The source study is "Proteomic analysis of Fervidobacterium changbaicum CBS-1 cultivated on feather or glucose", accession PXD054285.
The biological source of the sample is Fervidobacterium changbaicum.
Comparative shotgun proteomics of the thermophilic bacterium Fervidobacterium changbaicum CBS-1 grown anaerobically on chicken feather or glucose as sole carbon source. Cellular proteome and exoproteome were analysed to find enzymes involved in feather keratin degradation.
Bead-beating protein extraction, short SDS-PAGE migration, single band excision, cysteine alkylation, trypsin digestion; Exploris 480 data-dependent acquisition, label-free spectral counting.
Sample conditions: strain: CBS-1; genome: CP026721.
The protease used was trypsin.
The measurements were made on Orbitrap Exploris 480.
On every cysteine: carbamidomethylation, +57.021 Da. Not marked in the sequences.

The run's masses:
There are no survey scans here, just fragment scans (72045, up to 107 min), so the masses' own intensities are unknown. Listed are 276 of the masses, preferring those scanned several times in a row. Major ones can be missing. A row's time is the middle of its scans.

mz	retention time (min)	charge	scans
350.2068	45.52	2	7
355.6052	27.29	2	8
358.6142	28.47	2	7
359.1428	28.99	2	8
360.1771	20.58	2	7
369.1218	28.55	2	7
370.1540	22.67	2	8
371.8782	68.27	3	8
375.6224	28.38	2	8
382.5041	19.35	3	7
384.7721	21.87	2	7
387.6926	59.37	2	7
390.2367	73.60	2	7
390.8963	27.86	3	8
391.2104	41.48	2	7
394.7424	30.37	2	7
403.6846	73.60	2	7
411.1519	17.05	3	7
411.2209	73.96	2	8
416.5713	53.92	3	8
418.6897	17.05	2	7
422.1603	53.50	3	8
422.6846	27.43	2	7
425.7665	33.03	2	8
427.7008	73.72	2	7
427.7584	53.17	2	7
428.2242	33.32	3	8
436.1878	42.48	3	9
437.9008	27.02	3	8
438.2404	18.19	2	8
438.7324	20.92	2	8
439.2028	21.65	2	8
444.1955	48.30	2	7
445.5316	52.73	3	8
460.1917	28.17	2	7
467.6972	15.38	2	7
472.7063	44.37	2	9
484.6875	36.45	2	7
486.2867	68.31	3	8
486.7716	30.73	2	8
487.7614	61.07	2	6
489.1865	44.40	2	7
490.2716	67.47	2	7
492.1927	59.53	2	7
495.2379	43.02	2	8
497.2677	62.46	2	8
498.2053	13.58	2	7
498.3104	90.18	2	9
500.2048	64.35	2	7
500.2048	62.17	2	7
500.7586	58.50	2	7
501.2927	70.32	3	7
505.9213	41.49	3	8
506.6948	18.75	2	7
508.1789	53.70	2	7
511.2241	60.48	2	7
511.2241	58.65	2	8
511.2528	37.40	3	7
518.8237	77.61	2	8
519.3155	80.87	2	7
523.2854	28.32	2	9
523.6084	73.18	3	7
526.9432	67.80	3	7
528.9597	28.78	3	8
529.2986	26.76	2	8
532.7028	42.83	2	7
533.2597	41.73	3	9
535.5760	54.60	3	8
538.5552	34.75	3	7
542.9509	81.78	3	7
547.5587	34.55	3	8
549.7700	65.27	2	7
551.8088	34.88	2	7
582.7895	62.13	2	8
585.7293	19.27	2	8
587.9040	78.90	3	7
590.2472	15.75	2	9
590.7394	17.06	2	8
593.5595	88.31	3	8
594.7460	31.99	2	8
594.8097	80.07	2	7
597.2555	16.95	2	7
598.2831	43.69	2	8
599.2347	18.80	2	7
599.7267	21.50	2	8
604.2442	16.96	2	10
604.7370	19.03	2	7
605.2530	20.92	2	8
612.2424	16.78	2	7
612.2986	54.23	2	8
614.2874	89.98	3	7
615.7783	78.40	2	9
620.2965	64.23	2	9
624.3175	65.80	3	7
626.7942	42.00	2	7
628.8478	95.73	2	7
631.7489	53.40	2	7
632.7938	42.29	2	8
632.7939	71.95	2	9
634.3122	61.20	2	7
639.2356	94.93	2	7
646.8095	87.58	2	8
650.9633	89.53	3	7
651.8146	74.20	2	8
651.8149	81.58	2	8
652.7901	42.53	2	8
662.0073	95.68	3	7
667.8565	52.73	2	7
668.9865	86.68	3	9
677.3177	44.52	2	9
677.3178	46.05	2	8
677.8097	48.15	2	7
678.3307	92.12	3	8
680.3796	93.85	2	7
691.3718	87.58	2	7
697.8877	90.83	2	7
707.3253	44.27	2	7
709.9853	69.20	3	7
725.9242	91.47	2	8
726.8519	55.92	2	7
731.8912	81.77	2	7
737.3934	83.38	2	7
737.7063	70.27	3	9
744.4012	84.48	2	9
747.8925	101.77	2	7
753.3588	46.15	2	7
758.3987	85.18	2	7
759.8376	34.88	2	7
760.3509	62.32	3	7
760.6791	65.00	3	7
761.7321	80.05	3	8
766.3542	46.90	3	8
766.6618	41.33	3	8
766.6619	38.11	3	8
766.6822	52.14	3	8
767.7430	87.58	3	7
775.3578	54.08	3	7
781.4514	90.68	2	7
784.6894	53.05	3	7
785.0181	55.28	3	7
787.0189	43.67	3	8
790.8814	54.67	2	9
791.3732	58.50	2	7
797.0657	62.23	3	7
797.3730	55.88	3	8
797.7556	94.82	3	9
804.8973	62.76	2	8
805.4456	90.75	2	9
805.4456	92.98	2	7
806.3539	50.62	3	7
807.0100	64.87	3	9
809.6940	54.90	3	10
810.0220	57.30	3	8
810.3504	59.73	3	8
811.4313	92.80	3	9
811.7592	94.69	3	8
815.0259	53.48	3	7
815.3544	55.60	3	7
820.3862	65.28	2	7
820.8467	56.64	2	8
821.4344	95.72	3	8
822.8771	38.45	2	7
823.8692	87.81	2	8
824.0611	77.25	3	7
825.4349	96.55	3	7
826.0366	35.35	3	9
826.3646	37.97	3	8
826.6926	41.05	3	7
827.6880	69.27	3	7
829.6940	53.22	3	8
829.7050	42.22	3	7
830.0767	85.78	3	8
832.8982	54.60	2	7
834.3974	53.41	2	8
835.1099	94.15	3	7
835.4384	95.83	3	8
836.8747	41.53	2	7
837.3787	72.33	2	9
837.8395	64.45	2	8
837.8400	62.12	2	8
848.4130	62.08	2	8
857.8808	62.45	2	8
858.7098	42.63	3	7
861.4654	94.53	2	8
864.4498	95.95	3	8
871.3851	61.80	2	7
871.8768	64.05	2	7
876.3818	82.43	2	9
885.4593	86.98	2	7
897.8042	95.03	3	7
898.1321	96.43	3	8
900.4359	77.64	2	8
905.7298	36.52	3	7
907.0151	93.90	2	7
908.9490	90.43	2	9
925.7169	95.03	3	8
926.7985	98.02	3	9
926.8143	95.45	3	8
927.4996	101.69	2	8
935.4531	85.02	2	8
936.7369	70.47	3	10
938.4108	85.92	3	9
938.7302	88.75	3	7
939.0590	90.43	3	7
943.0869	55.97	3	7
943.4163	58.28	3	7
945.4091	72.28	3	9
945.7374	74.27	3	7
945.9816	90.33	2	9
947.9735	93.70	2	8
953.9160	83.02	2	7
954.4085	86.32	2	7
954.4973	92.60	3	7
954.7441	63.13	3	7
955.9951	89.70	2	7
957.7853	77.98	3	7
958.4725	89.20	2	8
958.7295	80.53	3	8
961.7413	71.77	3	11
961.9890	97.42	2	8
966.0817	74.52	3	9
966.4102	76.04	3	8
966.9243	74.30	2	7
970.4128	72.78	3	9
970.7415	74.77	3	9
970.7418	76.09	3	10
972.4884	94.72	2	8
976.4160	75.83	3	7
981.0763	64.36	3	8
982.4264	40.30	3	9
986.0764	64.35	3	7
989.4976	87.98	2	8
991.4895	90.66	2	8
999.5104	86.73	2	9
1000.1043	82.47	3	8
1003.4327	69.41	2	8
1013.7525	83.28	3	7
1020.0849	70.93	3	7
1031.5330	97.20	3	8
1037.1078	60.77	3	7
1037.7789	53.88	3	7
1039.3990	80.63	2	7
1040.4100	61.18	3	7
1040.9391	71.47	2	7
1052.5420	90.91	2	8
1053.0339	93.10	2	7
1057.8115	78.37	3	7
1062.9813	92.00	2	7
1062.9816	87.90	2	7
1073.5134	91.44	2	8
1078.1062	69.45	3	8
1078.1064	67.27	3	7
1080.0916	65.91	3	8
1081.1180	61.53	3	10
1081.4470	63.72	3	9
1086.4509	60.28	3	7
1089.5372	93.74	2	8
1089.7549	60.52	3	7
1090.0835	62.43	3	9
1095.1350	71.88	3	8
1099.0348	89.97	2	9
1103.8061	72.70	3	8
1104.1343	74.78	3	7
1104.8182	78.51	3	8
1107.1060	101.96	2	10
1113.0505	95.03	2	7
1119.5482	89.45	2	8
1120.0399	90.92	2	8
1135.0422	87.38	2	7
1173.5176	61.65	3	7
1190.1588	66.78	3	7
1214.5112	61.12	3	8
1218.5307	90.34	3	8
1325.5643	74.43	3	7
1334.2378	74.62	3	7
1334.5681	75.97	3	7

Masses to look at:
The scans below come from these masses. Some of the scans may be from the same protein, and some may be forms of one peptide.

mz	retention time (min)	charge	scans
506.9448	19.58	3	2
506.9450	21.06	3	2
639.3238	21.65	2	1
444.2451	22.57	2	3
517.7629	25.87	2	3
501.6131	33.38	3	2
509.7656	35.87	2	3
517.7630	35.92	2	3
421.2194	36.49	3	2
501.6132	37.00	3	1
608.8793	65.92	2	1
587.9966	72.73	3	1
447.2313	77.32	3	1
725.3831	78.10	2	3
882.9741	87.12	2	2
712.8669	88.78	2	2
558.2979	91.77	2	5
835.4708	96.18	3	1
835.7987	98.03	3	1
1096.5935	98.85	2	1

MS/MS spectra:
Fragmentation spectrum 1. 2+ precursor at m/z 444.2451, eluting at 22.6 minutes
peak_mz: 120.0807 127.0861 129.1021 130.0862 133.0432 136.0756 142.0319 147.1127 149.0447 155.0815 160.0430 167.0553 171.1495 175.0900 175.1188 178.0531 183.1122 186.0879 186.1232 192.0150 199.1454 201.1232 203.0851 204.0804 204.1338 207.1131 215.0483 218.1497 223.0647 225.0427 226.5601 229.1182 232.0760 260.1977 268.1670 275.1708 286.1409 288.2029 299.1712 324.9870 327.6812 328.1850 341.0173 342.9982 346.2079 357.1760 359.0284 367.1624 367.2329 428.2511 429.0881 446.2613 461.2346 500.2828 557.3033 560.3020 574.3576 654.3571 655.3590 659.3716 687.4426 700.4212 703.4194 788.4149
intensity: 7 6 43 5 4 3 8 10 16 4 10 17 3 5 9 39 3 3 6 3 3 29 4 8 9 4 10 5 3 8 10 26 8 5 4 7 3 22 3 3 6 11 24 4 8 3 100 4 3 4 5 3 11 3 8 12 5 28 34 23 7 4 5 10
Possible sequences: {"VEVVDAAGK": "confident"}
From: Amidohydrolase (CBS1_09760, A0ABX5QU55)
Annotated peaks: 129.1021 = y1-H2O | 130.0862 = y1-NH3 | 147.1127 = y1 | 186.1232 = y2-H2O | 201.1232 = a2 | 204.1338 = y2 | 229.1182 = b2 | 275.1708 = y3 | 286.1409 = VDA internal | 328.1850 = b3 | 346.2079 = y4 | 357.1760 = VDAA internal | 461.2346 = y5 | 560.3020 = y6 | 659.3716 = y7 | 788.4149 = y8

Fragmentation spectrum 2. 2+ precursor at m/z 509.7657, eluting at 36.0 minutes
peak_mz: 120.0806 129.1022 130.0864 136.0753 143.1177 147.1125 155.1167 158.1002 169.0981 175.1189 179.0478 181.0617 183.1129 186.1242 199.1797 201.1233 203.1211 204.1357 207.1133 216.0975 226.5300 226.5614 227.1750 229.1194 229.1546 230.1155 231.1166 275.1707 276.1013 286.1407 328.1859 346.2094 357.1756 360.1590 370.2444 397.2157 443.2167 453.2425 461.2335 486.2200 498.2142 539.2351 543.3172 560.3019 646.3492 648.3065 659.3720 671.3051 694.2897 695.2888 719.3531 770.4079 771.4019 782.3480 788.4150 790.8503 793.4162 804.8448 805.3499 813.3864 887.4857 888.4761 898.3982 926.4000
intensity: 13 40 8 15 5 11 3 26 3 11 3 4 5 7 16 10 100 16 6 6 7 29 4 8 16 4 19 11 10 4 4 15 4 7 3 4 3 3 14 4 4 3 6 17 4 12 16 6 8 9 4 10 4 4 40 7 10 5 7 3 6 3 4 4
Relative to scan 1, this peptide measures about 131.04 Da heavier. The peaks in common include scan 1's y1, y2, y3, y4, y5, y6, y7 and y8. Shifted by that mass: that scan's b2 to 360.1590 (b3 here).
Possible sequences: {"MVEVVDAAGK": "confident"}
From: Amidohydrolase (CBS1_09760, A0ABX5QU55)
Annotated peaks: 129.1022 = y1-H2O | 130.0864 = y1-NH3 | 147.1125 = y1 | 186.1242 = y2-H2O | 201.1233 = VE-CO internal | 203.1211 = a2 | 204.1357 = y2 | 229.1194 = VE internal | 231.1166 = b2 | 275.1707 = y3 | 286.1407 = VDA internal | 328.1859 = VEV internal | 346.2094 = y4 | 357.1756 = VDAA internal | 360.1590 = b3 | 443.2167 = EVVD internal | 461.2335 = y5 | 560.3019 = y6 | 659.3720 = y7 | 770.4079 = y8-H2O | 788.4150 = y8 | 887.4857 = y9

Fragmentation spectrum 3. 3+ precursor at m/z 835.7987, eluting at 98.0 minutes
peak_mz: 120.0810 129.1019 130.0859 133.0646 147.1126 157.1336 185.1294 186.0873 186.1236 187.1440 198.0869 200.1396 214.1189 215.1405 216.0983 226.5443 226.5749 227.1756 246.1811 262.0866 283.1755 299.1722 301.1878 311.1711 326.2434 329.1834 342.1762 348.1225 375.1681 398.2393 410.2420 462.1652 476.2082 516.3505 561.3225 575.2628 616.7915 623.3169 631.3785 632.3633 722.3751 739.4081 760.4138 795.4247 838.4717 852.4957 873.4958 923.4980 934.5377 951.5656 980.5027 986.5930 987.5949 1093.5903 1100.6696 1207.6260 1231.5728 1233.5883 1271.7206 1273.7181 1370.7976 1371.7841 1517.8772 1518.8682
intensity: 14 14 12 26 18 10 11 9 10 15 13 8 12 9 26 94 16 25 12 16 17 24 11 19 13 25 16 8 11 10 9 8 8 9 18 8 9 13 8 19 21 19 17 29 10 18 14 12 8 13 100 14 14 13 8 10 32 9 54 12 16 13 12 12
Possible sequences: {"GGTLVTITSGTFVGDILIEN[Deamidated]GKIAK": "confident"}
From: Amidohydrolase (CBS1_09760, A0ABX5QU55)
Annotated peaks: 120.0810 = imm. F | 129.1019 = y1-H2O | 130.0859 = y1-NH3 | 147.1126 = y1 | 198.0869 = b3-H2O | 200.1396 = y2-H2O | 216.0983 = b3 | 301.1878 = a4 | 311.1711 = b4-H2O | 329.1834 = b4 | 410.2420 = b5-H2O | 516.3505 = y5 | 631.3785 = y6 | 760.4138 = y7 | 838.4717 = y16 2+ | 873.4958 = y8 | 923.4980 = y18-H2O 2+ | 986.5930 = y9 | 987.5949 = y9 13C | 1271.7206 = y12 | 1370.7976 = y13 | 1517.8772 = y14 | 1518.8682 = y14 13C

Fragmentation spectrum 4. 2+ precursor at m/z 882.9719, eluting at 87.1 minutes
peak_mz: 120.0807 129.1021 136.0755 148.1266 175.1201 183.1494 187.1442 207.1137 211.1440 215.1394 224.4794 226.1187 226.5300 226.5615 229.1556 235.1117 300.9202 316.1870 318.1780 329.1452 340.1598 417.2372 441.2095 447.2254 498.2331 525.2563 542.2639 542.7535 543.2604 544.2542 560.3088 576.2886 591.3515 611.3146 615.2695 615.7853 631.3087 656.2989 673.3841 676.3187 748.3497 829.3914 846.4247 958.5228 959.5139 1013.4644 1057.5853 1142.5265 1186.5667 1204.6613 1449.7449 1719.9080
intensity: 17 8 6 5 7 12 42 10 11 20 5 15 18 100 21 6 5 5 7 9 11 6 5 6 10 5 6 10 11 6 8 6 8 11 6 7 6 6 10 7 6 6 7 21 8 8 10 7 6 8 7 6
Possible sequences: {"TITSGTFVGDILIENGK": "confident"}
From: Amidohydrolase (CBS1_09760, A0ABX5QU55)
Annotated peaks: 120.0807 = imm. F | 129.1021 = y1-H2O | 187.1442 = a2 | 215.1394 = b2 | 316.1870 = b3 | 318.1780 = y3 | 447.2254 = y4 | 560.3088 = y5 | 673.3841 = y6 | 846.4247 = b9-H2O | 958.5228 = y9 | 1057.5853 = y10 | 1204.6613 = y11 | 1449.7449 = y14

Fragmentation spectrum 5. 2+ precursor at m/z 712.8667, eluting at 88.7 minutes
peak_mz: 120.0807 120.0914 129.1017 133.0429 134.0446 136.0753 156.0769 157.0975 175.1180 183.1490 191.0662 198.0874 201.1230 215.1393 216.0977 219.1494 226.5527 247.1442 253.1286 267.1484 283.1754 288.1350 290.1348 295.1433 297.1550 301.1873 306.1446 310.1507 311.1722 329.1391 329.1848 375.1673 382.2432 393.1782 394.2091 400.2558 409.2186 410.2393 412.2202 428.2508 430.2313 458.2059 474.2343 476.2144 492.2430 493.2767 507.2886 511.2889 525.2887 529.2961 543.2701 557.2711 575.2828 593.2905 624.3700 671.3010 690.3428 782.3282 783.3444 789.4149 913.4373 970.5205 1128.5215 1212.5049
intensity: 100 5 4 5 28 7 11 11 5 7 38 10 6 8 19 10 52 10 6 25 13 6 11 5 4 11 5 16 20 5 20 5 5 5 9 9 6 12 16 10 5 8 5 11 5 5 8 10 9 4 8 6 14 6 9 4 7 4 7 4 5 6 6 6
Against scan 3, this peptide measures about 1080.66 Da lighter. Shared peaks include that scan's b3 and b4. Shifted by that mass: scan 3's y12 to 191.0662 (y2 here), y13 to 290.1348 (y3 here).
Possible sequences: {"GGTLVTITSGTFVGD": "confident"}
From: Amidohydrolase (CBS1_09760, A0ABX5QU55)
Annotated peaks: 120.0807 = imm. F | 129.1017 = VG-CO internal | 134.0446 = y1 | 157.0975 = VG internal | 191.0662 = y2 | 198.0874 = b3-H2O | 201.1230 = VT internal | 215.1393 = TL internal | 216.0977 = b3 | 219.1494 = FV-CO internal | 247.1442 = FV internal | 288.1350 = GTF-H2O internal | 290.1348 = y3 | 301.1873 = a4 | 306.1446 = GTF internal | 311.1722 = b4-H2O | 329.1848 = b4 | 393.1782 = SGTF internal | 400.2558 = a5 | 410.2393 = b5-H2O | 428.2508 = b5 | 511.2889 = b6-H2O | 529.2961 = b6 | 624.3700 = b7-H2O | 783.3444 = y8 | 970.5205 = b11-H2O

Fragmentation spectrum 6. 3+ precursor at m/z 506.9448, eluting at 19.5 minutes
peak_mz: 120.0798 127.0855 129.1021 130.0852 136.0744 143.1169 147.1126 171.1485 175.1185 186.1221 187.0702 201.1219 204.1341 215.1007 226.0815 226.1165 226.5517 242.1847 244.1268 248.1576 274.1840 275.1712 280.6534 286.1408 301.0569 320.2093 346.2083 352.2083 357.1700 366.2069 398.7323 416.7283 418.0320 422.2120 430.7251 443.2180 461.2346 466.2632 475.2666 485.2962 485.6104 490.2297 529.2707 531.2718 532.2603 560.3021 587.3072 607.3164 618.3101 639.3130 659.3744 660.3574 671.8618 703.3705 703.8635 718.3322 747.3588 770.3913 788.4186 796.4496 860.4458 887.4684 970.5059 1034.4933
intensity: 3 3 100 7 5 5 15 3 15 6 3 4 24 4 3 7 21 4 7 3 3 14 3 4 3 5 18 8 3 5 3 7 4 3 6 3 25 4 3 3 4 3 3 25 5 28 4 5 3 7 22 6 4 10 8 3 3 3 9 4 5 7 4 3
Relative to scan 2, this peptide measures about 500.30 Da heavier. The peaks in common include scan 2's y2, y3, y4, y5, y6, y7, y8 and y9. Moved by the same mass: that scan's b3 to 860.4458 (b7 here).
Possible sequences: {"LKDKM[Oxidation]VEVVDAAGK": "confident"}
From: Amidohydrolase (CBS1_09760, A0ABX5QU55)
Annotated peaks: 129.1021 = y1-H2O | 130.0852 = y1-NH3 | 147.1126 = y1 | 186.1221 = y2-H2O | 187.0702 = DA internal | 204.1341 = y2 | 215.1007 = VD internal | 242.1847 = b2 | 244.1268 = KD internal | 275.1712 = y3 | 280.6534 = y6 2+ | 286.1408 = VDA internal | 346.2083 = y4 | 366.2069 = b6 2+ | 422.2120 = b7-NH3 2+ | 430.7251 = b7 2+ | 443.2180 = y5-H2O | 461.2346 = y5 | 485.6104 = parent-CH4SO 3+ | 490.2297 = DKM[Oxidation]V internal | 560.3021 = y6 | 587.3072 = b10 2+ | 639.3130 = y12 2+ | 659.3744 = y7 | 703.3705 = y13 2+ | 770.3913 = y8-H2O | 788.4186 = y8 | 796.4496 = b7-CH4SO | 860.4458 = b7 | 887.4684 = y9

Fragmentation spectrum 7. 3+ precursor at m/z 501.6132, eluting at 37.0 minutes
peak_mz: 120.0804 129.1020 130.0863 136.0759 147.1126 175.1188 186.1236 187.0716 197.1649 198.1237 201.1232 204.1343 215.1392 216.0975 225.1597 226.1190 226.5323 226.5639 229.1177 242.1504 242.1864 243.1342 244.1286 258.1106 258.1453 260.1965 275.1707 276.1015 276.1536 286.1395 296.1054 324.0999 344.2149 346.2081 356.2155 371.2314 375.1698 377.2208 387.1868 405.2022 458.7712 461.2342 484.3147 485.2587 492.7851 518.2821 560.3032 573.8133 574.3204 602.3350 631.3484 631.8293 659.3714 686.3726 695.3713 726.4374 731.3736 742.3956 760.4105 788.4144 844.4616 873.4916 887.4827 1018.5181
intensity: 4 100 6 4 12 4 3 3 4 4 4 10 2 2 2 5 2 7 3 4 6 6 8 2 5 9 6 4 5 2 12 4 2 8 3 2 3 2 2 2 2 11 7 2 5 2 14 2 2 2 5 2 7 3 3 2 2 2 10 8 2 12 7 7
Relative to scan 6, this peptide measures about 15.99 Da lighter. Recurring here: that scan's y2, y3, y4, y5, y6, y7, y8 and y9. Moved by the same mass, divided by the ion's charge: that scan's b7 to 844.4616, y13 2+ to 695.3713.
Possible sequences: {"LKDKMVEVVDAAGK": "confident"}
From: Amidohydrolase (CBS1_09760, A0ABX5QU55)
Annotated peaks: 129.1020 = y1-H2O | 130.0863 = y1-NH3 | 147.1126 = y1 | 186.1236 = y2-H2O | 204.1343 = y2 | 225.1597 = b2-NH3 | 242.1864 = b2 | 258.1106 = DAA internal | 258.1453 = y3-NH3 | 275.1707 = y3 | 286.1395 = VDA internal | 346.2081 = y4 | 375.1698 = DKM internal | 461.2342 = y5 | 560.3032 = y6 | 573.8133 = y11 2+ | 574.3204 = y11 2+ 13C | 659.3714 = y7 | 686.3726 = y13-H2O 2+ | 695.3713 = y13 2+ | 788.4144 = y8 | 844.4616 = b7 | 887.4827 = y9 | 1018.5181 = y10
Looks chimeric with: KLELLEEK/2 at m/z 501.30, with 276.1536 = y2 | 371.2314 = b3 | 484.3147 = b4 | 518.2821 = y4 | 726.4374 = b6 | 760.4105 = y6 | 873.4916 = y7

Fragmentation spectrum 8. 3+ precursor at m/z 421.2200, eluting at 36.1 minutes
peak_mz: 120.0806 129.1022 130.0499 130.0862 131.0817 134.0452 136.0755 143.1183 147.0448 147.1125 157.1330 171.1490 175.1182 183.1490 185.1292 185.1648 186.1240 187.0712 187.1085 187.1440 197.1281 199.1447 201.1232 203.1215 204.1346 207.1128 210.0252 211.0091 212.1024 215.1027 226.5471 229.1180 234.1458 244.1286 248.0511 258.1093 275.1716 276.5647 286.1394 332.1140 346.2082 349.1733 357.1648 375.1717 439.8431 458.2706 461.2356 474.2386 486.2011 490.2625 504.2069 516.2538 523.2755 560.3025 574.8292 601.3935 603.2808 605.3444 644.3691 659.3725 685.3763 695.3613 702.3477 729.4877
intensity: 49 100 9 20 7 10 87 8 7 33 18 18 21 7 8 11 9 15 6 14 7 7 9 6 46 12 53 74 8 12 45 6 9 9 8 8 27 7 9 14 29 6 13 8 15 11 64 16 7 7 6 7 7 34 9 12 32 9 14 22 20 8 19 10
Compared with scan 7, the neutral mass is about 241.18 Da lighter. Recurring here: that scan's y1, y2, y3, y4, y5, y6 and y7. Shifted by that mass: scan 7's b7 to 603.2808 (b5 here).
Possible sequences: {"DKMVEVVDAAGK": "confident"}
From: Amidohydrolase (CBS1_09760, A0ABX5QU55)
Annotated peaks: 129.1022 = y1-H2O | 130.0862 = y1-NH3 | 147.1125 = y1 | 186.1240 = y2-H2O | 187.1085 = y2-NH3 | 204.1346 = y2 | 244.1286 = b2 | 258.1093 = DAA internal | 275.1716 = y3 | 286.1394 = VDA internal | 346.2082 = y4 | 375.1717 = b3 | 461.2356 = y5 | 474.2386 = b4 | 560.3025 = y6 | 603.2808 = b5 | 659.3725 = y7 | 702.3477 = b6

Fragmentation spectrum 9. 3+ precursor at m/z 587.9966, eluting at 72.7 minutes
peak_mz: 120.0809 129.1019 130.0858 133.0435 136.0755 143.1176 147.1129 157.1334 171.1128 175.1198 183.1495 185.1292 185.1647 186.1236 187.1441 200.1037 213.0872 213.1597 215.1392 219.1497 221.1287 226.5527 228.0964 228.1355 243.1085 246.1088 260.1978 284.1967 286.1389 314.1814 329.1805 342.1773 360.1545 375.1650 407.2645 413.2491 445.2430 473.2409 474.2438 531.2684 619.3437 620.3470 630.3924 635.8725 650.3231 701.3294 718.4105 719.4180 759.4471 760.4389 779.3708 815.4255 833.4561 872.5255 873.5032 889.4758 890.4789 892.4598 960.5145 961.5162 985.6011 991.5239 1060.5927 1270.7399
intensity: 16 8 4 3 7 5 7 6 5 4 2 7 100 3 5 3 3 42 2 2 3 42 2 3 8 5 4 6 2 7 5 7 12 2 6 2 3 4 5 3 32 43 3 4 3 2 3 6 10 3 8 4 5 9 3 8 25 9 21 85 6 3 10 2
Possible sequences: {"SGTFVGDILIENGKIAK": "probable"}
From: Amidohydrolase (CBS1_09760, A0ABX5QU55)
Annotated peaks: 120.0809 = imm. F | 129.1019 = y1-H2O | 130.0858 = y1-NH3 | 147.1129 = y1 | 228.0964 = b3-H2O | 246.1088 = b3 | 375.1650 = b4-H2O | 474.2438 = b5-H2O | 630.3924 = y6 | 635.8725 = y12 2+ | 759.4471 = y7 | 872.5255 = y8 | 890.4789 = b9 | 985.6011 = y9 | 1270.7399 = y12

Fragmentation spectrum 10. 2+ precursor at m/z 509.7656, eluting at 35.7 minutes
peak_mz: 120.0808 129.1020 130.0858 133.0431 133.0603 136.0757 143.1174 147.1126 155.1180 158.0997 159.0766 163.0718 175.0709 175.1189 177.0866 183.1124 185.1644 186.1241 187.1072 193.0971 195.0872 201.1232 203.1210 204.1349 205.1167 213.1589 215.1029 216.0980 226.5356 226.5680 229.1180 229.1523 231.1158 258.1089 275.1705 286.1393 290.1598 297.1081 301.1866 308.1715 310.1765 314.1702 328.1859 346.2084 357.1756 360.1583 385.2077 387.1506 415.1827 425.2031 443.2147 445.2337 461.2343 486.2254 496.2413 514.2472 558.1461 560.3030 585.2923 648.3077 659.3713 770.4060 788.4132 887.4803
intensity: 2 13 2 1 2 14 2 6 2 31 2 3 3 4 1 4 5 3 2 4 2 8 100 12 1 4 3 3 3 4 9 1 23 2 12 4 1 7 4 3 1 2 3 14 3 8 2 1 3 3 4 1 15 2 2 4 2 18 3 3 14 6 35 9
The same precursor as scan 2 and at about the same time. The peaks in common include that scan's y2, y3, y4, y5, y6, y7, y8 and y9.
Possible sequences: {"MVEVVDAAGK": "confident"}
From: Amidohydrolase (CBS1_09760, A0ABX5QU55)
Annotated peaks: 129.1020 = y1-H2O | 130.0858 = y1-NH3 | 147.1126 = y1 | 186.1241 = y2-H2O | 187.1072 = y2-NH3 | 201.1232 = VE-CO internal | 203.1210 = a2 | 204.1349 = y2 | 215.1029 = VD internal | 229.1180 = VE internal | 231.1158 = b2 | 258.1089 = DAA internal | 275.1705 = y3 | 286.1393 = VDA internal | 310.1765 = VEV-H2O internal | 314.1702 = VVD internal | 328.1859 = VEV internal | 346.2084 = y4 | 357.1756 = VDAA internal | 360.1583 = b3 | 385.2077 = VVDA internal | 443.2147 = EVVD internal | 461.2343 = y5 | 560.3030 = y6 | 659.3713 = y7 | 770.4060 = y8-H2O | 788.4132 = y8 | 887.4803 = y9

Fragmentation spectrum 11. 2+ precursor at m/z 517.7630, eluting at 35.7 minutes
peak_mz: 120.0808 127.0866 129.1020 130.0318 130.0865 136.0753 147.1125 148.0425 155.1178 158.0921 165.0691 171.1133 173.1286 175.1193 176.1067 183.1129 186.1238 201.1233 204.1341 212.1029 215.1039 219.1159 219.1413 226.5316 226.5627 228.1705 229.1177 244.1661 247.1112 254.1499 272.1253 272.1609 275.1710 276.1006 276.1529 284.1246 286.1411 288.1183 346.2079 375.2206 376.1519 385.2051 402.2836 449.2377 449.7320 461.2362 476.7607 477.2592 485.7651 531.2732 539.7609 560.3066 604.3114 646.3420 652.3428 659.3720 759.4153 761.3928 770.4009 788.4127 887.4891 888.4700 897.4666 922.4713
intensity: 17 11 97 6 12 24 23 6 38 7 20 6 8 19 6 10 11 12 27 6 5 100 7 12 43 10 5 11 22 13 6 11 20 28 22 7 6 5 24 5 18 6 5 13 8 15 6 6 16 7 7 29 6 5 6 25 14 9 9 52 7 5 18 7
Compared with scan 2, the neutral mass is about 15.99 Da heavier. Recurring here: that scan's y2, y3, y4, y5, y6, y7, y8 and y9. Shifted by that mass: that scan's b2 to 247.1112, b3 to 376.1519.
Possible sequences: {"M[Oxidation]VEVVDAAGK": "confident"}
From: Amidohydrolase (CBS1_09760, A0ABX5QU55)
Annotated peaks: 129.1020 = y1-H2O | 130.0865 = y1-NH3 | 147.1125 = y1 | 183.1129 = b2-CH4SO | 186.1238 = y2-H2O | 204.1341 = y2 | 219.1159 = a2 | 247.1112 = b2 | 275.1710 = y3 | 286.1411 = VDA internal | 346.2079 = y4 | 376.1519 = b3 | 385.2051 = VVDA internal | 461.2362 = y5 | 485.7651 = parent-CH4SO 2+ | 560.3066 = y6 | 659.3720 = y7 | 770.4009 = y8-H2O | 788.4127 = y8 | 887.4891 = y9

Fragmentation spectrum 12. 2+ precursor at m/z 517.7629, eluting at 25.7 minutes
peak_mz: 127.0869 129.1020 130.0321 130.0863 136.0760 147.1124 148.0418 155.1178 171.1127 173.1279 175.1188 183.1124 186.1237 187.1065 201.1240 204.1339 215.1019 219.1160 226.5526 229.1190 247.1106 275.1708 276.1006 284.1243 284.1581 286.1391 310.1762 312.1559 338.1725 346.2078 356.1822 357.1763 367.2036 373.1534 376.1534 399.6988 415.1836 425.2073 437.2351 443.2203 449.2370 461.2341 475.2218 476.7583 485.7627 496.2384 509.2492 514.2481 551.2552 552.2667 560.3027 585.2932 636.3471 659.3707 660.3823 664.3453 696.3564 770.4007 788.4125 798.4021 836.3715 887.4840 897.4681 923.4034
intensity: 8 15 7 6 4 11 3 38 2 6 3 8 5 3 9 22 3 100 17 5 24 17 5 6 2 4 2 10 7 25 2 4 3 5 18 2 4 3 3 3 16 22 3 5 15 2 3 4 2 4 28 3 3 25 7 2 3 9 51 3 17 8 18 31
The same precursor as scan 11, but 10 min earlier. The peaks in common include scan 11's y2, y3, y4, y5, y6, y7, y8 and y9.
Possible sequences: {"M[Oxidation]VEVVDAAGK": "confident"}
From: Amidohydrolase (CBS1_09760, A0ABX5QU55)
Annotated peaks: 129.1020 = y1-H2O | 130.0863 = y1-NH3 | 147.1124 = y1 | 183.1124 = b2-CH4SO | 186.1237 = y2-H2O | 187.1065 = y2-NH3 | 201.1240 = VE-CO internal | 204.1339 = y2 | 215.1019 = VD internal | 219.1160 = a2 | 229.1190 = VE internal | 247.1106 = b2 | 275.1708 = y3 | 286.1391 = VDA internal | 312.1559 = b3-CH4SO | 346.2078 = y4 | 357.1763 = VDAA internal | 376.1534 = b3 | 443.2203 = y5-H2O | 461.2341 = y5 | 475.2218 = b4 | 485.7627 = parent-CH4SO 2+ | 509.2492 = parent-NH3 2+ | 560.3027 = y6 | 659.3707 = y7 | 696.3564 = b7-CH4SO | 770.4007 = y8-H2O | 788.4125 = y8 | 887.4840 = y9

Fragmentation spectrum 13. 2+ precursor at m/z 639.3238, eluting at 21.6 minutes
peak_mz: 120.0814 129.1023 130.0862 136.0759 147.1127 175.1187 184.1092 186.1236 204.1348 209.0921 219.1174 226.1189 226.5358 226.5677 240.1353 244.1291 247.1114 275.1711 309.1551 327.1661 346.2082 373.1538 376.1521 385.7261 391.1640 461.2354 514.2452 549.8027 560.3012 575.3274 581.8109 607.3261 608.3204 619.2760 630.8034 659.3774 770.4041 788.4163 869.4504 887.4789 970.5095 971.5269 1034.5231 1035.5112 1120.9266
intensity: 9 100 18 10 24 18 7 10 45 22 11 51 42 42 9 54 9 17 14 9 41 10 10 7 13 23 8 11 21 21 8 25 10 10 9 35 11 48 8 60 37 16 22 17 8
Compared with scan 8, the neutral mass is about 15.99 Da heavier. Shared peaks include that scan's b2, y1, y2, y3, y4, y5, y6 and y7. Shifted by that mass: that scan's b3 to 391.1640, b5 to 619.2760.
Possible sequences: {"DKM[Oxidation]VEVVDAAGK": "confident"}
From: Amidohydrolase (CBS1_09760, A0ABX5QU55)
Annotated peaks: 129.1023 = y1-H2O | 130.0862 = y1-NH3 | 147.1127 = y1 | 186.1236 = y2-H2O | 204.1348 = y2 | 219.1174 = M[Oxidation]V-CO internal | 226.1189 = b2-H2O | 244.1291 = b2 | 247.1114 = M[Oxidation]V internal | 275.1711 = y3 | 327.1661 = b3-CH4SO | 346.2082 = y4 | 373.1538 = b3-H2O | 376.1521 = M[Oxidation]VE internal | 391.1640 = b3 | 461.2354 = y5 | 560.3012 = y6 | 581.8109 = y11 2+ | 607.3261 = parent-CH4SO 2+ | 619.2760 = b5 | 659.3774 = y7 | 770.4041 = y8-H2O | 788.4163 = y8 | 887.4789 = y9 | 1034.5231 = y10

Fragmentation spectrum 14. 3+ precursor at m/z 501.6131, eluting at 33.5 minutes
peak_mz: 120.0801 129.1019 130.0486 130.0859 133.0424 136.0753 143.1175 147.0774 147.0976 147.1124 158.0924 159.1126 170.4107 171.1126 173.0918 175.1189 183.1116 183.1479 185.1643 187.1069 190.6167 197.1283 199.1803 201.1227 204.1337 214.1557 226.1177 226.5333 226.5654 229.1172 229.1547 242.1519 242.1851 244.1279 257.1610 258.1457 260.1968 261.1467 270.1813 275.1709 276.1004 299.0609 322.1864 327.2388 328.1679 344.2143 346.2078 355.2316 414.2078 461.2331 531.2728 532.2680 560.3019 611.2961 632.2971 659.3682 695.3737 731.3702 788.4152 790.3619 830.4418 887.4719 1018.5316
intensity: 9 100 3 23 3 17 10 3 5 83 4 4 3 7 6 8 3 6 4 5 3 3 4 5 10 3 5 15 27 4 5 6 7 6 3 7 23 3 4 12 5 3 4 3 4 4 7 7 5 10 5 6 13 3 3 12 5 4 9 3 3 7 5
Same precursor as scan 7, but 4 min earlier. The peaks in common include scan 7's y4, y5, y6, y7, y8, y9, y10 and y13 2+.
Possible sequences: {"LKDKMVEVVDAAGK": "confident"}
From: Amidohydrolase (CBS1_09760, A0ABX5QU55)
Annotated peaks: 129.1019 = y1-H2O | 130.0859 = y1-NH3 | 147.1124 = y1 | 187.1069 = y2-NH3 | 204.1337 = y2 | 242.1851 = b2 | 257.1610 = y3-H2O | 258.1457 = y3-NH3 | 275.1709 = y3 | 346.2078 = y4 | 461.2331 = y5 | 560.3019 = y6 | 659.3682 = y7 | 695.3737 = y13 2+ | 788.4152 = y8 | 887.4719 = y9 | 1018.5316 = y10

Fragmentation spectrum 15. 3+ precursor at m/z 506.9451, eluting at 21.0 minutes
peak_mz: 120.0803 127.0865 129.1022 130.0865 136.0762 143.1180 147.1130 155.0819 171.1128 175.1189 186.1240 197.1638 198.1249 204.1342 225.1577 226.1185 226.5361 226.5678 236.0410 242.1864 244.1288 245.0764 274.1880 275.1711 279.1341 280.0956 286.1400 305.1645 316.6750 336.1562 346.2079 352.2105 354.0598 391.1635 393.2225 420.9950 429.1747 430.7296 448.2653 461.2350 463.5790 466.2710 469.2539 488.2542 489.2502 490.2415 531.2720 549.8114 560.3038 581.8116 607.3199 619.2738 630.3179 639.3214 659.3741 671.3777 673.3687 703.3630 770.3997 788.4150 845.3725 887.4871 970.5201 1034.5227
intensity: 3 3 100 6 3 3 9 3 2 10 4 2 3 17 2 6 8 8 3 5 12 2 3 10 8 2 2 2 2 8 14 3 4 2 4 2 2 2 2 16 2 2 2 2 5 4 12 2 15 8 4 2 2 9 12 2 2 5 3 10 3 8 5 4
The same precursor as scan 6. Recurring here: that scan's y3, y4, y5, y6, y7, y8, y9 and y12 2+.
Possible sequences: {"LKDKM[Oxidation]VEVVDAAGK": "confident"}
From: Amidohydrolase (CBS1_09760, A0ABX5QU55)
Annotated peaks: 129.1022 = y1-H2O | 130.0865 = y1-NH3 | 147.1130 = y1 | 186.1240 = y2-H2O | 204.1342 = y2 | 225.1577 = b2-NH3 | 242.1864 = b2 | 275.1711 = y3 | 286.1400 = VDA internal | 316.6750 = b5 2+ | 346.2079 = y4 | 391.1635 = DKM[Oxidation] internal | 430.7296 = b7 2+ | 461.2350 = y5 | 549.8114 = y11-CH4SO 2+ | 560.3038 = y6 | 581.8116 = y11 2+ | 630.3179 = y12-H2O 2+ | 639.3214 = y12 2+ | 659.3741 = y7 | 770.3997 = y8-H2O | 788.4150 = y8 | 887.4871 = y9 | 970.5201 = y10-CH4SO | 1034.5227 = y10

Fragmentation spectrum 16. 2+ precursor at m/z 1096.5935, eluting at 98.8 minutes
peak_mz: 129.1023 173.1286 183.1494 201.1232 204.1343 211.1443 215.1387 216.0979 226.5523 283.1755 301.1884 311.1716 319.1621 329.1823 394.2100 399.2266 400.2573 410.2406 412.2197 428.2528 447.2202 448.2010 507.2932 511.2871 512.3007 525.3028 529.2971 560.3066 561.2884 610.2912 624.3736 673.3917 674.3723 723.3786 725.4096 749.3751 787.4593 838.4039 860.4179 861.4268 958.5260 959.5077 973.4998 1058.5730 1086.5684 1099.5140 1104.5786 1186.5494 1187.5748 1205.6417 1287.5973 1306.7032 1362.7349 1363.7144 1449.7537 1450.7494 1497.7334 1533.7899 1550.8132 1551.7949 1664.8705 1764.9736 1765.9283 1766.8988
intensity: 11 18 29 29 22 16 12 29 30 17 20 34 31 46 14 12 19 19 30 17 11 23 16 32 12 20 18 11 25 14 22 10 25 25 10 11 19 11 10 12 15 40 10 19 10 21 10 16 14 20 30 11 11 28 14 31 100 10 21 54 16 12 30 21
Relative to scan 4, this peptide measures about 427.24 Da heavier. Shared peaks include scan 4's y4, y5, y6, y9 and y14.
Possible sequences: {"GGTLVTITSGTFVGDILIENGK": "confident"}
From: Amidohydrolase (CBS1_09760, A0ABX5QU55)
Annotated peaks: 129.1023 = y1-H2O | 204.1343 = y2 | 216.0979 = b3 | 301.1884 = a4 | 311.1716 = b4-H2O | 329.1823 = b4 | 399.2266 = GDIL internal | 400.2573 = a5 | 410.2406 = b5-H2O | 428.2528 = b5 | 447.2202 = y4 | 511.2871 = b6-H2O | 529.2971 = b6 | 560.3066 = y5 | 624.3736 = b7-H2O | 673.3917 = y6 | 725.4096 = b8-H2O | 958.5260 = y9 | 1362.7349 = y13 | 1449.7537 = y14 | 1533.7899 = y15-NH3 | 1550.8132 = y15

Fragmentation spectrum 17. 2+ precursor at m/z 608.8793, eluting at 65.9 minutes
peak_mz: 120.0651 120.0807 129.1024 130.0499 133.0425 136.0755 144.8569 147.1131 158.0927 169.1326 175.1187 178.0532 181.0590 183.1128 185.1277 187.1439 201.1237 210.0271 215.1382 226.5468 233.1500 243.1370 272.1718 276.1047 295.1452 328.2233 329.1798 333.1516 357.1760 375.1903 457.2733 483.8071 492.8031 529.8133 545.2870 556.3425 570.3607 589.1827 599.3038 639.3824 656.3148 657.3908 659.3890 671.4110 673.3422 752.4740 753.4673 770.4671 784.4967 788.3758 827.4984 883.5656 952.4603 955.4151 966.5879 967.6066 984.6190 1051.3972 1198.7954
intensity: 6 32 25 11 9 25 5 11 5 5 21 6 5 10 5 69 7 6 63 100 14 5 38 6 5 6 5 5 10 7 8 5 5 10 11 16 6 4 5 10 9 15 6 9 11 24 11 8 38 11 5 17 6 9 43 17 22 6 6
Possible sequences: {"TLIKGGTLVTIT": "confident"}
From: Amidohydrolase (CBS1_09760, A0ABX5QU55)
Annotated peaks: 120.0651 = y1 | 187.1439 = a2 | 215.1382 = b2 | 233.1500 = y2 | 328.2233 = b3 | 329.1798 = GGTL internal | 483.8071 = b10-H2O 2+ | 492.8031 = b10 2+ | 570.3607 = b6 | 671.4110 = b7 | 784.4967 = b8 | 883.5656 = b9 | 966.5879 = b10-H2O | 984.6190 = b10

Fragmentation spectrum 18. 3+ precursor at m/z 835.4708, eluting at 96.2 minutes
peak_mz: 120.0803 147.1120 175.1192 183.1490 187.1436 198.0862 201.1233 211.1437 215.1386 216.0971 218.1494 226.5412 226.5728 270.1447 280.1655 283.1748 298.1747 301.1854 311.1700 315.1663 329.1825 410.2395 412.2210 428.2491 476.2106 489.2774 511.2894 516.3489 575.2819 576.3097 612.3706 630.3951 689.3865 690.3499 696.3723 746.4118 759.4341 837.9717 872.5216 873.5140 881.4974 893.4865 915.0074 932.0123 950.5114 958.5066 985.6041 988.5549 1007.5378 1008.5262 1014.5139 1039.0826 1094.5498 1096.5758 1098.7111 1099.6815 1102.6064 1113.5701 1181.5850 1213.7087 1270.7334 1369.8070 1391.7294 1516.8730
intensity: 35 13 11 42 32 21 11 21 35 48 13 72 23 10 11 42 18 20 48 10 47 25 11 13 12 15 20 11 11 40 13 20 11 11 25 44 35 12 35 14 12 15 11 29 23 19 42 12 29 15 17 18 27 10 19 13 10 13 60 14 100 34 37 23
Compared with scan 3, this peptide measures about 0.98 Da lighter. Shared peaks include that scan's b3, b4, y1 and y5. Moved by the same mass: scan 3's y6 to 630.3951, y7 to 759.4341, y8 to 872.5216, y9 to 985.6041, y12 to 1270.7334.
Possible sequences: {"GGTLVTITSGTFVGDILIENGKIAK": "confident"}
From: Amidohydrolase (CBS1_09760, A0ABX5QU55)
Annotated peaks: 120.0803 = imm. F | 147.1120 = y1 | 187.1436 = TL-CO internal | 198.0862 = b3-H2O | 201.1233 = y2-NH3 | 215.1386 = TL internal | 216.0971 = b3 | 218.1494 = y2 | 301.1854 = a4 | 311.1700 = b4-H2O | 329.1825 = b4 | 410.2395 = b5-H2O | 428.2491 = b5 | 511.2894 = b6-H2O | 516.3489 = y5 | 630.3951 = y6 | 759.4341 = y7 | 837.9717 = y16 2+ | 872.5216 = y8 | 881.4974 = y17 2+ | 932.0123 = y18 2+ | 985.6041 = y9 | 988.5549 = y19 2+ | 1039.0826 = y20 2+ | 1213.7087 = y11 | 1270.7334 = y12 | 1369.8070 = y13 | 1516.8730 = y14

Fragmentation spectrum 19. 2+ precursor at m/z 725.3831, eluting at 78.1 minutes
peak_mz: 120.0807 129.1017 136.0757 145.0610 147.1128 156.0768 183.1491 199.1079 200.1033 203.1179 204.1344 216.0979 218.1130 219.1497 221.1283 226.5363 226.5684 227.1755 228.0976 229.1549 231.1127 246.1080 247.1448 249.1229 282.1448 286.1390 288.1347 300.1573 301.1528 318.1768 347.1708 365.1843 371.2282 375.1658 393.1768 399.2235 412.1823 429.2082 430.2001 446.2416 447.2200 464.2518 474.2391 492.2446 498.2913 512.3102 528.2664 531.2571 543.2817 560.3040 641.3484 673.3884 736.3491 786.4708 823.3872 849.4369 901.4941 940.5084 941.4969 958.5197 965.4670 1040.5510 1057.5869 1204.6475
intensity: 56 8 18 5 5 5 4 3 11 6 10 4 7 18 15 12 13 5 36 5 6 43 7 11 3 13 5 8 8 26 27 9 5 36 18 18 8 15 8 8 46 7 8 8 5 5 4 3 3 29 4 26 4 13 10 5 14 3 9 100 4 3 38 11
Compared with scan 9, the neutral mass is about 312.22 Da lighter. The peaks in common include scan 9's b3 and y1. Shifted by that mass: that scan's y6 to 318.1768 (y3 here), y7 to 447.2200 (y4 here), y8 to 560.3040 (y5 here), y9 to 673.3884 (y6 here), y12 to 958.5197 (y9 here).
Possible sequences: {"SGTFVGDILIENGK": "confident"}
From: Amidohydrolase (CBS1_09760, A0ABX5QU55)
Annotated peaks: 120.0807 = imm. F | 129.1017 = y1-H2O | 145.0610 = b2 | 147.1128 = y1 | 204.1344 = y2 | 218.1130 = a3 | 219.1497 = FV-CO internal | 221.1283 = TF-CO internal | 227.1755 = IL internal | 228.0976 = b3-H2O | 231.1127 = TF-H2O internal | 246.1080 = b3 | 247.1448 = FV internal | 249.1229 = TF internal | 286.1390 = GDI internal | 301.1528 = y3-NH3 | 318.1768 = y3 | 365.1843 = a4 | 375.1658 = b4-H2O | 393.1768 = b4 | 399.2235 = GDIL internal | 429.2082 = y4-H2O | 447.2200 = y4 | 464.2518 = a5 | 474.2391 = b5-H2O | 492.2446 = b5 | 531.2571 = b6-H2O | 543.2817 = y5-NH3 | 560.3040 = y5 | 673.3884 = y6 | 786.4708 = y7 | 901.4941 = y8 | 940.5084 = y9-H2O | 941.4969 = y9-NH3 | 958.5197 = y9 | 1057.5869 = y10 | 1204.6475 = y11

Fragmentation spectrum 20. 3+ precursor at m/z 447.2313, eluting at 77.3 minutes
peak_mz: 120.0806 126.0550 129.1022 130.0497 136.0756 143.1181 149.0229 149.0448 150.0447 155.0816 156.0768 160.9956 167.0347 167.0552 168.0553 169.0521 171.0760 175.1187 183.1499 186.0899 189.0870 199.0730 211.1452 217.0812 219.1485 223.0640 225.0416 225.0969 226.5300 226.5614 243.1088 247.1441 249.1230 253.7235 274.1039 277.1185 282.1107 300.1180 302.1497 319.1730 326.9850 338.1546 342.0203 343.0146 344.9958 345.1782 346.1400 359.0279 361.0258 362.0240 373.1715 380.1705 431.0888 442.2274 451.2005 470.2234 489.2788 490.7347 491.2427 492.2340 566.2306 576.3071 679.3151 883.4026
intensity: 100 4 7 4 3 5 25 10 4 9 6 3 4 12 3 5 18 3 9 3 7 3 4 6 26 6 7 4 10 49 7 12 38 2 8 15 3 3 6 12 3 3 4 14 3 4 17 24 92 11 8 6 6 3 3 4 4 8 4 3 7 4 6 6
Possible sequences: {"FVLPGFIDAHSH": "confident"}
From: Amidohydrolase (CBS1_09760, A0ABX5QU55)
Annotated peaks: 120.0806 = imm. F | 156.0768 = y1 | 219.1485 = a2 | 225.0969 = y2-H2O | 243.1088 = y2 | 247.1441 = b2 | 302.1497 = PGF internal | 380.1705 = y3 | 451.2005 = y4 | 490.7347 = y9 2+ | 566.2306 = y5 | 679.3151 = y6 | 883.4026 = y8

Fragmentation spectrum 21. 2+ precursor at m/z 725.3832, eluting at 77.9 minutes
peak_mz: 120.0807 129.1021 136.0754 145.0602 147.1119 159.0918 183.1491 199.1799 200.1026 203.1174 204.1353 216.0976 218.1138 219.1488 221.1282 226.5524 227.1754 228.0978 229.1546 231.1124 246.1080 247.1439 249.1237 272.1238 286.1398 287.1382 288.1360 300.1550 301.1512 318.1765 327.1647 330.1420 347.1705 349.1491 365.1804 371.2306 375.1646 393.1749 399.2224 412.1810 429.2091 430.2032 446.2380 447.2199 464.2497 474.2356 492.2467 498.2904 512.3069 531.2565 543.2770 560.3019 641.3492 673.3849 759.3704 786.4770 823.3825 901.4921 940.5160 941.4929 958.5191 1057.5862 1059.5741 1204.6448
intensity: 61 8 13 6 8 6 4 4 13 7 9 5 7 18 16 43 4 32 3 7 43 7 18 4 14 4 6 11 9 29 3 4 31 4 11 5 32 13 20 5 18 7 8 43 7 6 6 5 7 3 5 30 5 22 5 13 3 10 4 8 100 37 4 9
The same precursor as scan 19 and at about the same time. The peaks in common include that scan's y4, y5, y6, y7, y8, y9, y10 and y11.
Possible sequences: {"SGTFVGDILIENGK": "confident"}
From: Amidohydrolase (CBS1_09760, A0ABX5QU55)
Annotated peaks: 120.0807 = imm. F | 129.1021 = y1-H2O | 145.0602 = b2 | 147.1119 = y1 | 199.1799 = IL-CO internal | 204.1353 = y2 | 218.1138 = a3 | 219.1488 = FV-CO internal | 221.1282 = TF-CO internal | 227.1754 = IL internal | 228.0978 = b3-H2O | 231.1124 = TF-H2O internal | 246.1080 = b3 | 247.1439 = FV internal | 249.1237 = TF internal | 272.1238 = VGD internal | 286.1398 = GDI internal | 301.1512 = y3-NH3 | 318.1765 = y3 | 365.1804 = a4 | 375.1646 = b4-H2O | 393.1749 = b4 | 399.2224 = GDIL internal | 429.2091 = y4-H2O | 447.2199 = y4 | 464.2497 = a5 | 474.2356 = b5-H2O | 492.2467 = b5 | 531.2565 = b6-H2O | 543.2770 = y5-NH3 | 560.3019 = y5 | 673.3849 = y6 | 759.3704 = b8-H2O | 786.4770 = y7 | 901.4921 = y8 | 940.5160 = y9-H2O | 941.4929 = y9-NH3 | 958.5191 = y9 | 1057.5862 = y10 | 1204.6448 = y11

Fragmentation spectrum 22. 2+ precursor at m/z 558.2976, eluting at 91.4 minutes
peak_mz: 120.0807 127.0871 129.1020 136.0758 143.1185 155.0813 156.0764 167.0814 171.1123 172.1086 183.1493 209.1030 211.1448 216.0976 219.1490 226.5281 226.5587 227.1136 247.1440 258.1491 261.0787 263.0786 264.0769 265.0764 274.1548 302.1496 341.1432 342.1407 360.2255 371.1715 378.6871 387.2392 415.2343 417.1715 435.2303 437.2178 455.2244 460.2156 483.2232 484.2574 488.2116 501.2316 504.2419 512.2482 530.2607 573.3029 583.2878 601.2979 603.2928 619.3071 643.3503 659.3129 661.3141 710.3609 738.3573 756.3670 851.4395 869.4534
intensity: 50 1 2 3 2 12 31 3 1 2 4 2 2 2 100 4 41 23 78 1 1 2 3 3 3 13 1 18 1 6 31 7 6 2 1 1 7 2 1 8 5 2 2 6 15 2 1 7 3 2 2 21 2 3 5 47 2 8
Relative to scan 20, this peptide measures about 224.09 Da lighter. Recurring here: that scan's b2 and y1. Moved by the same mass, divided by the ion's charge: scan 20's y4 to 227.1136 (y2 here), y5 to 342.1407 (y3 here), y6 to 455.2244 (y4 here), y8 to 659.3129 (y6 here), y9 2+ to 378.6871 (y7 2+ here).
Possible sequences: {"FVLPGFIDAH": "confident"}
From: Amidohydrolase (CBS1_09760, A0ABX5QU55)
Annotated peaks: 120.0807 = imm. F | 127.0871 = PG-CO internal | 155.0813 = PG internal | 156.0764 = y1 | 183.1493 = LP-CO internal | 209.1030 = y2-H2O | 211.1448 = LP internal | 219.1490 = a2 | 227.1136 = y2 | 247.1440 = b2 | 302.1496 = PGF internal | 342.1407 = y3 | 360.2255 = b3 | 378.6871 = y7 2+ | 415.2343 = LPGF internal | 435.2303 = y8 2+ | 437.2178 = y4-H2O | 455.2244 = y4 | 530.2607 = PGFID internal | 601.2979 = PGFIDA internal | 659.3129 = y6 | 738.3573 = y7-H2O | 756.3670 = y7 | 851.4395 = y8-H2O | 869.4534 = y8

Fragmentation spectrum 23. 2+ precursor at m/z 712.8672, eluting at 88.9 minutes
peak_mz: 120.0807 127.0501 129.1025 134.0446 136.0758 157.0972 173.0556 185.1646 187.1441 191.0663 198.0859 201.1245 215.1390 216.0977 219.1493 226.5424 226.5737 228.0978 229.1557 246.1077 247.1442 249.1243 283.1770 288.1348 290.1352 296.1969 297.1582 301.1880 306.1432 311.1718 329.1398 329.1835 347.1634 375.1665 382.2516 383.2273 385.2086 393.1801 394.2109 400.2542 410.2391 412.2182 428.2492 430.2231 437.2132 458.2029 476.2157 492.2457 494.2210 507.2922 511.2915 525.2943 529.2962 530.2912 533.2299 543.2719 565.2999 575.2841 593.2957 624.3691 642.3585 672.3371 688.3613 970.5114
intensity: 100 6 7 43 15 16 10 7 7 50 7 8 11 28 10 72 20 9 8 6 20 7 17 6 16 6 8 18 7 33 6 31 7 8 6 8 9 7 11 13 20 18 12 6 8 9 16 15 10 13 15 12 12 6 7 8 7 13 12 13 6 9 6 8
The same precursor as scan 5 and at about the same time. Shared peaks include scan 5's b3, b4, b5, b6, y1, y2 and y3.
Possible sequences: {"GGTLVTITSGTFVGD": "confident"}
From: Amidohydrolase (CBS1_09760, A0ABX5QU55)
Annotated peaks: 120.0807 = imm. F | 129.1025 = VG-CO internal | 134.0446 = y1 | 157.0972 = VG internal | 173.0556 = y2-H2O | 187.1441 = TL-CO internal | 191.0663 = y2 | 198.0859 = b3-H2O | 201.1245 = VT internal | 215.1390 = TL internal | 216.0977 = b3 | 219.1493 = FV-CO internal | 228.0978 = TSG-H2O internal | 246.1077 = TSG internal | 247.1442 = FV internal | 249.1243 = TF internal | 288.1348 = GTF-H2O internal | 290.1352 = y3 | 301.1880 = a4 | 306.1432 = GTF internal | 311.1718 = b4-H2O | 329.1835 = b4 | 400.2542 = a5 | 410.2391 = b5-H2O | 428.2492 = b5 | 511.2915 = b6-H2O | 529.2962 = b6 | 624.3691 = b7-H2O | 970.5114 = b11-H2O

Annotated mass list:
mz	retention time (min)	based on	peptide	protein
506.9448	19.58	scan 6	LKDKM[Oxidation]VEVVDAAGK	Amidohydrolase (A0ABX5QU55)
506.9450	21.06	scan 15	LKDKM[Oxidation]VEVVDAAGK	Amidohydrolase (A0ABX5QU55)
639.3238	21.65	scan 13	DKM[Oxidation]VEVVDAAGK	Amidohydrolase (A0ABX5QU55)
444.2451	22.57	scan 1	VEVVDAAGK	Amidohydrolase (A0ABX5QU55)
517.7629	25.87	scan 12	M[Oxidation]VEVVDAAGK	Amidohydrolase (A0ABX5QU55)
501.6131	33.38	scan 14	LKDKMVEVVDAAGK	Amidohydrolase (A0ABX5QU55)
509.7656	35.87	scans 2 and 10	MVEVVDAAGK	Amidohydrolase (A0ABX5QU55)
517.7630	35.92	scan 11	M[Oxidation]VEVVDAAGK	Amidohydrolase (A0ABX5QU55)
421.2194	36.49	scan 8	DKMVEVVDAAGK	Amidohydrolase (A0ABX5QU55)
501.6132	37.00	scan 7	LKDKMVEVVDAAGK	Amidohydrolase (A0ABX5QU55)
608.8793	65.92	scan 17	TLIKGGTLVTIT	Amidohydrolase (A0ABX5QU55)
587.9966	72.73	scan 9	SGTFVGDILIENGKIAK	Amidohydrolase (A0ABX5QU55)
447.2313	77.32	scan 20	FVLPGFIDAHSH	Amidohydrolase (A0ABX5QU55)
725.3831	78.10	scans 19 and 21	SGTFVGDILIENGK	Amidohydrolase (A0ABX5QU55)
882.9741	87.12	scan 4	TITSGTFVGDILIENGK	Amidohydrolase (A0ABX5QU55)
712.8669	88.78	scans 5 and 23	GGTLVTITSGTFVGD	Amidohydrolase (A0ABX5QU55)
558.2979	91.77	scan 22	FVLPGFIDAH	Amidohydrolase (A0ABX5QU55)
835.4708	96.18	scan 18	GGTLVTITSGTFVGDILIENGKIAK	Amidohydrolase (A0ABX5QU55)
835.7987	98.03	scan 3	GGTLVTITSGTFVGDILIEN[Deamidated]GKIAK	Amidohydrolase (A0ABX5QU55)
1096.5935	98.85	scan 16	GGTLVTITSGTFVGDILIENGK	Amidohydrolase (A0ABX5QU55)

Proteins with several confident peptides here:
- Scans 1, 2, 3, 4, 5, 6, 7, 8, 9, 10, 11, 12, 13, 14, 15, 16, 17, 18, 19, 20, 21, 22 and 23: 13 peptides of Amidohydrolase (CBS1_09760, A0ABX5QU55). These scans cover residues 3-31 and 38-63 of its 395 residues.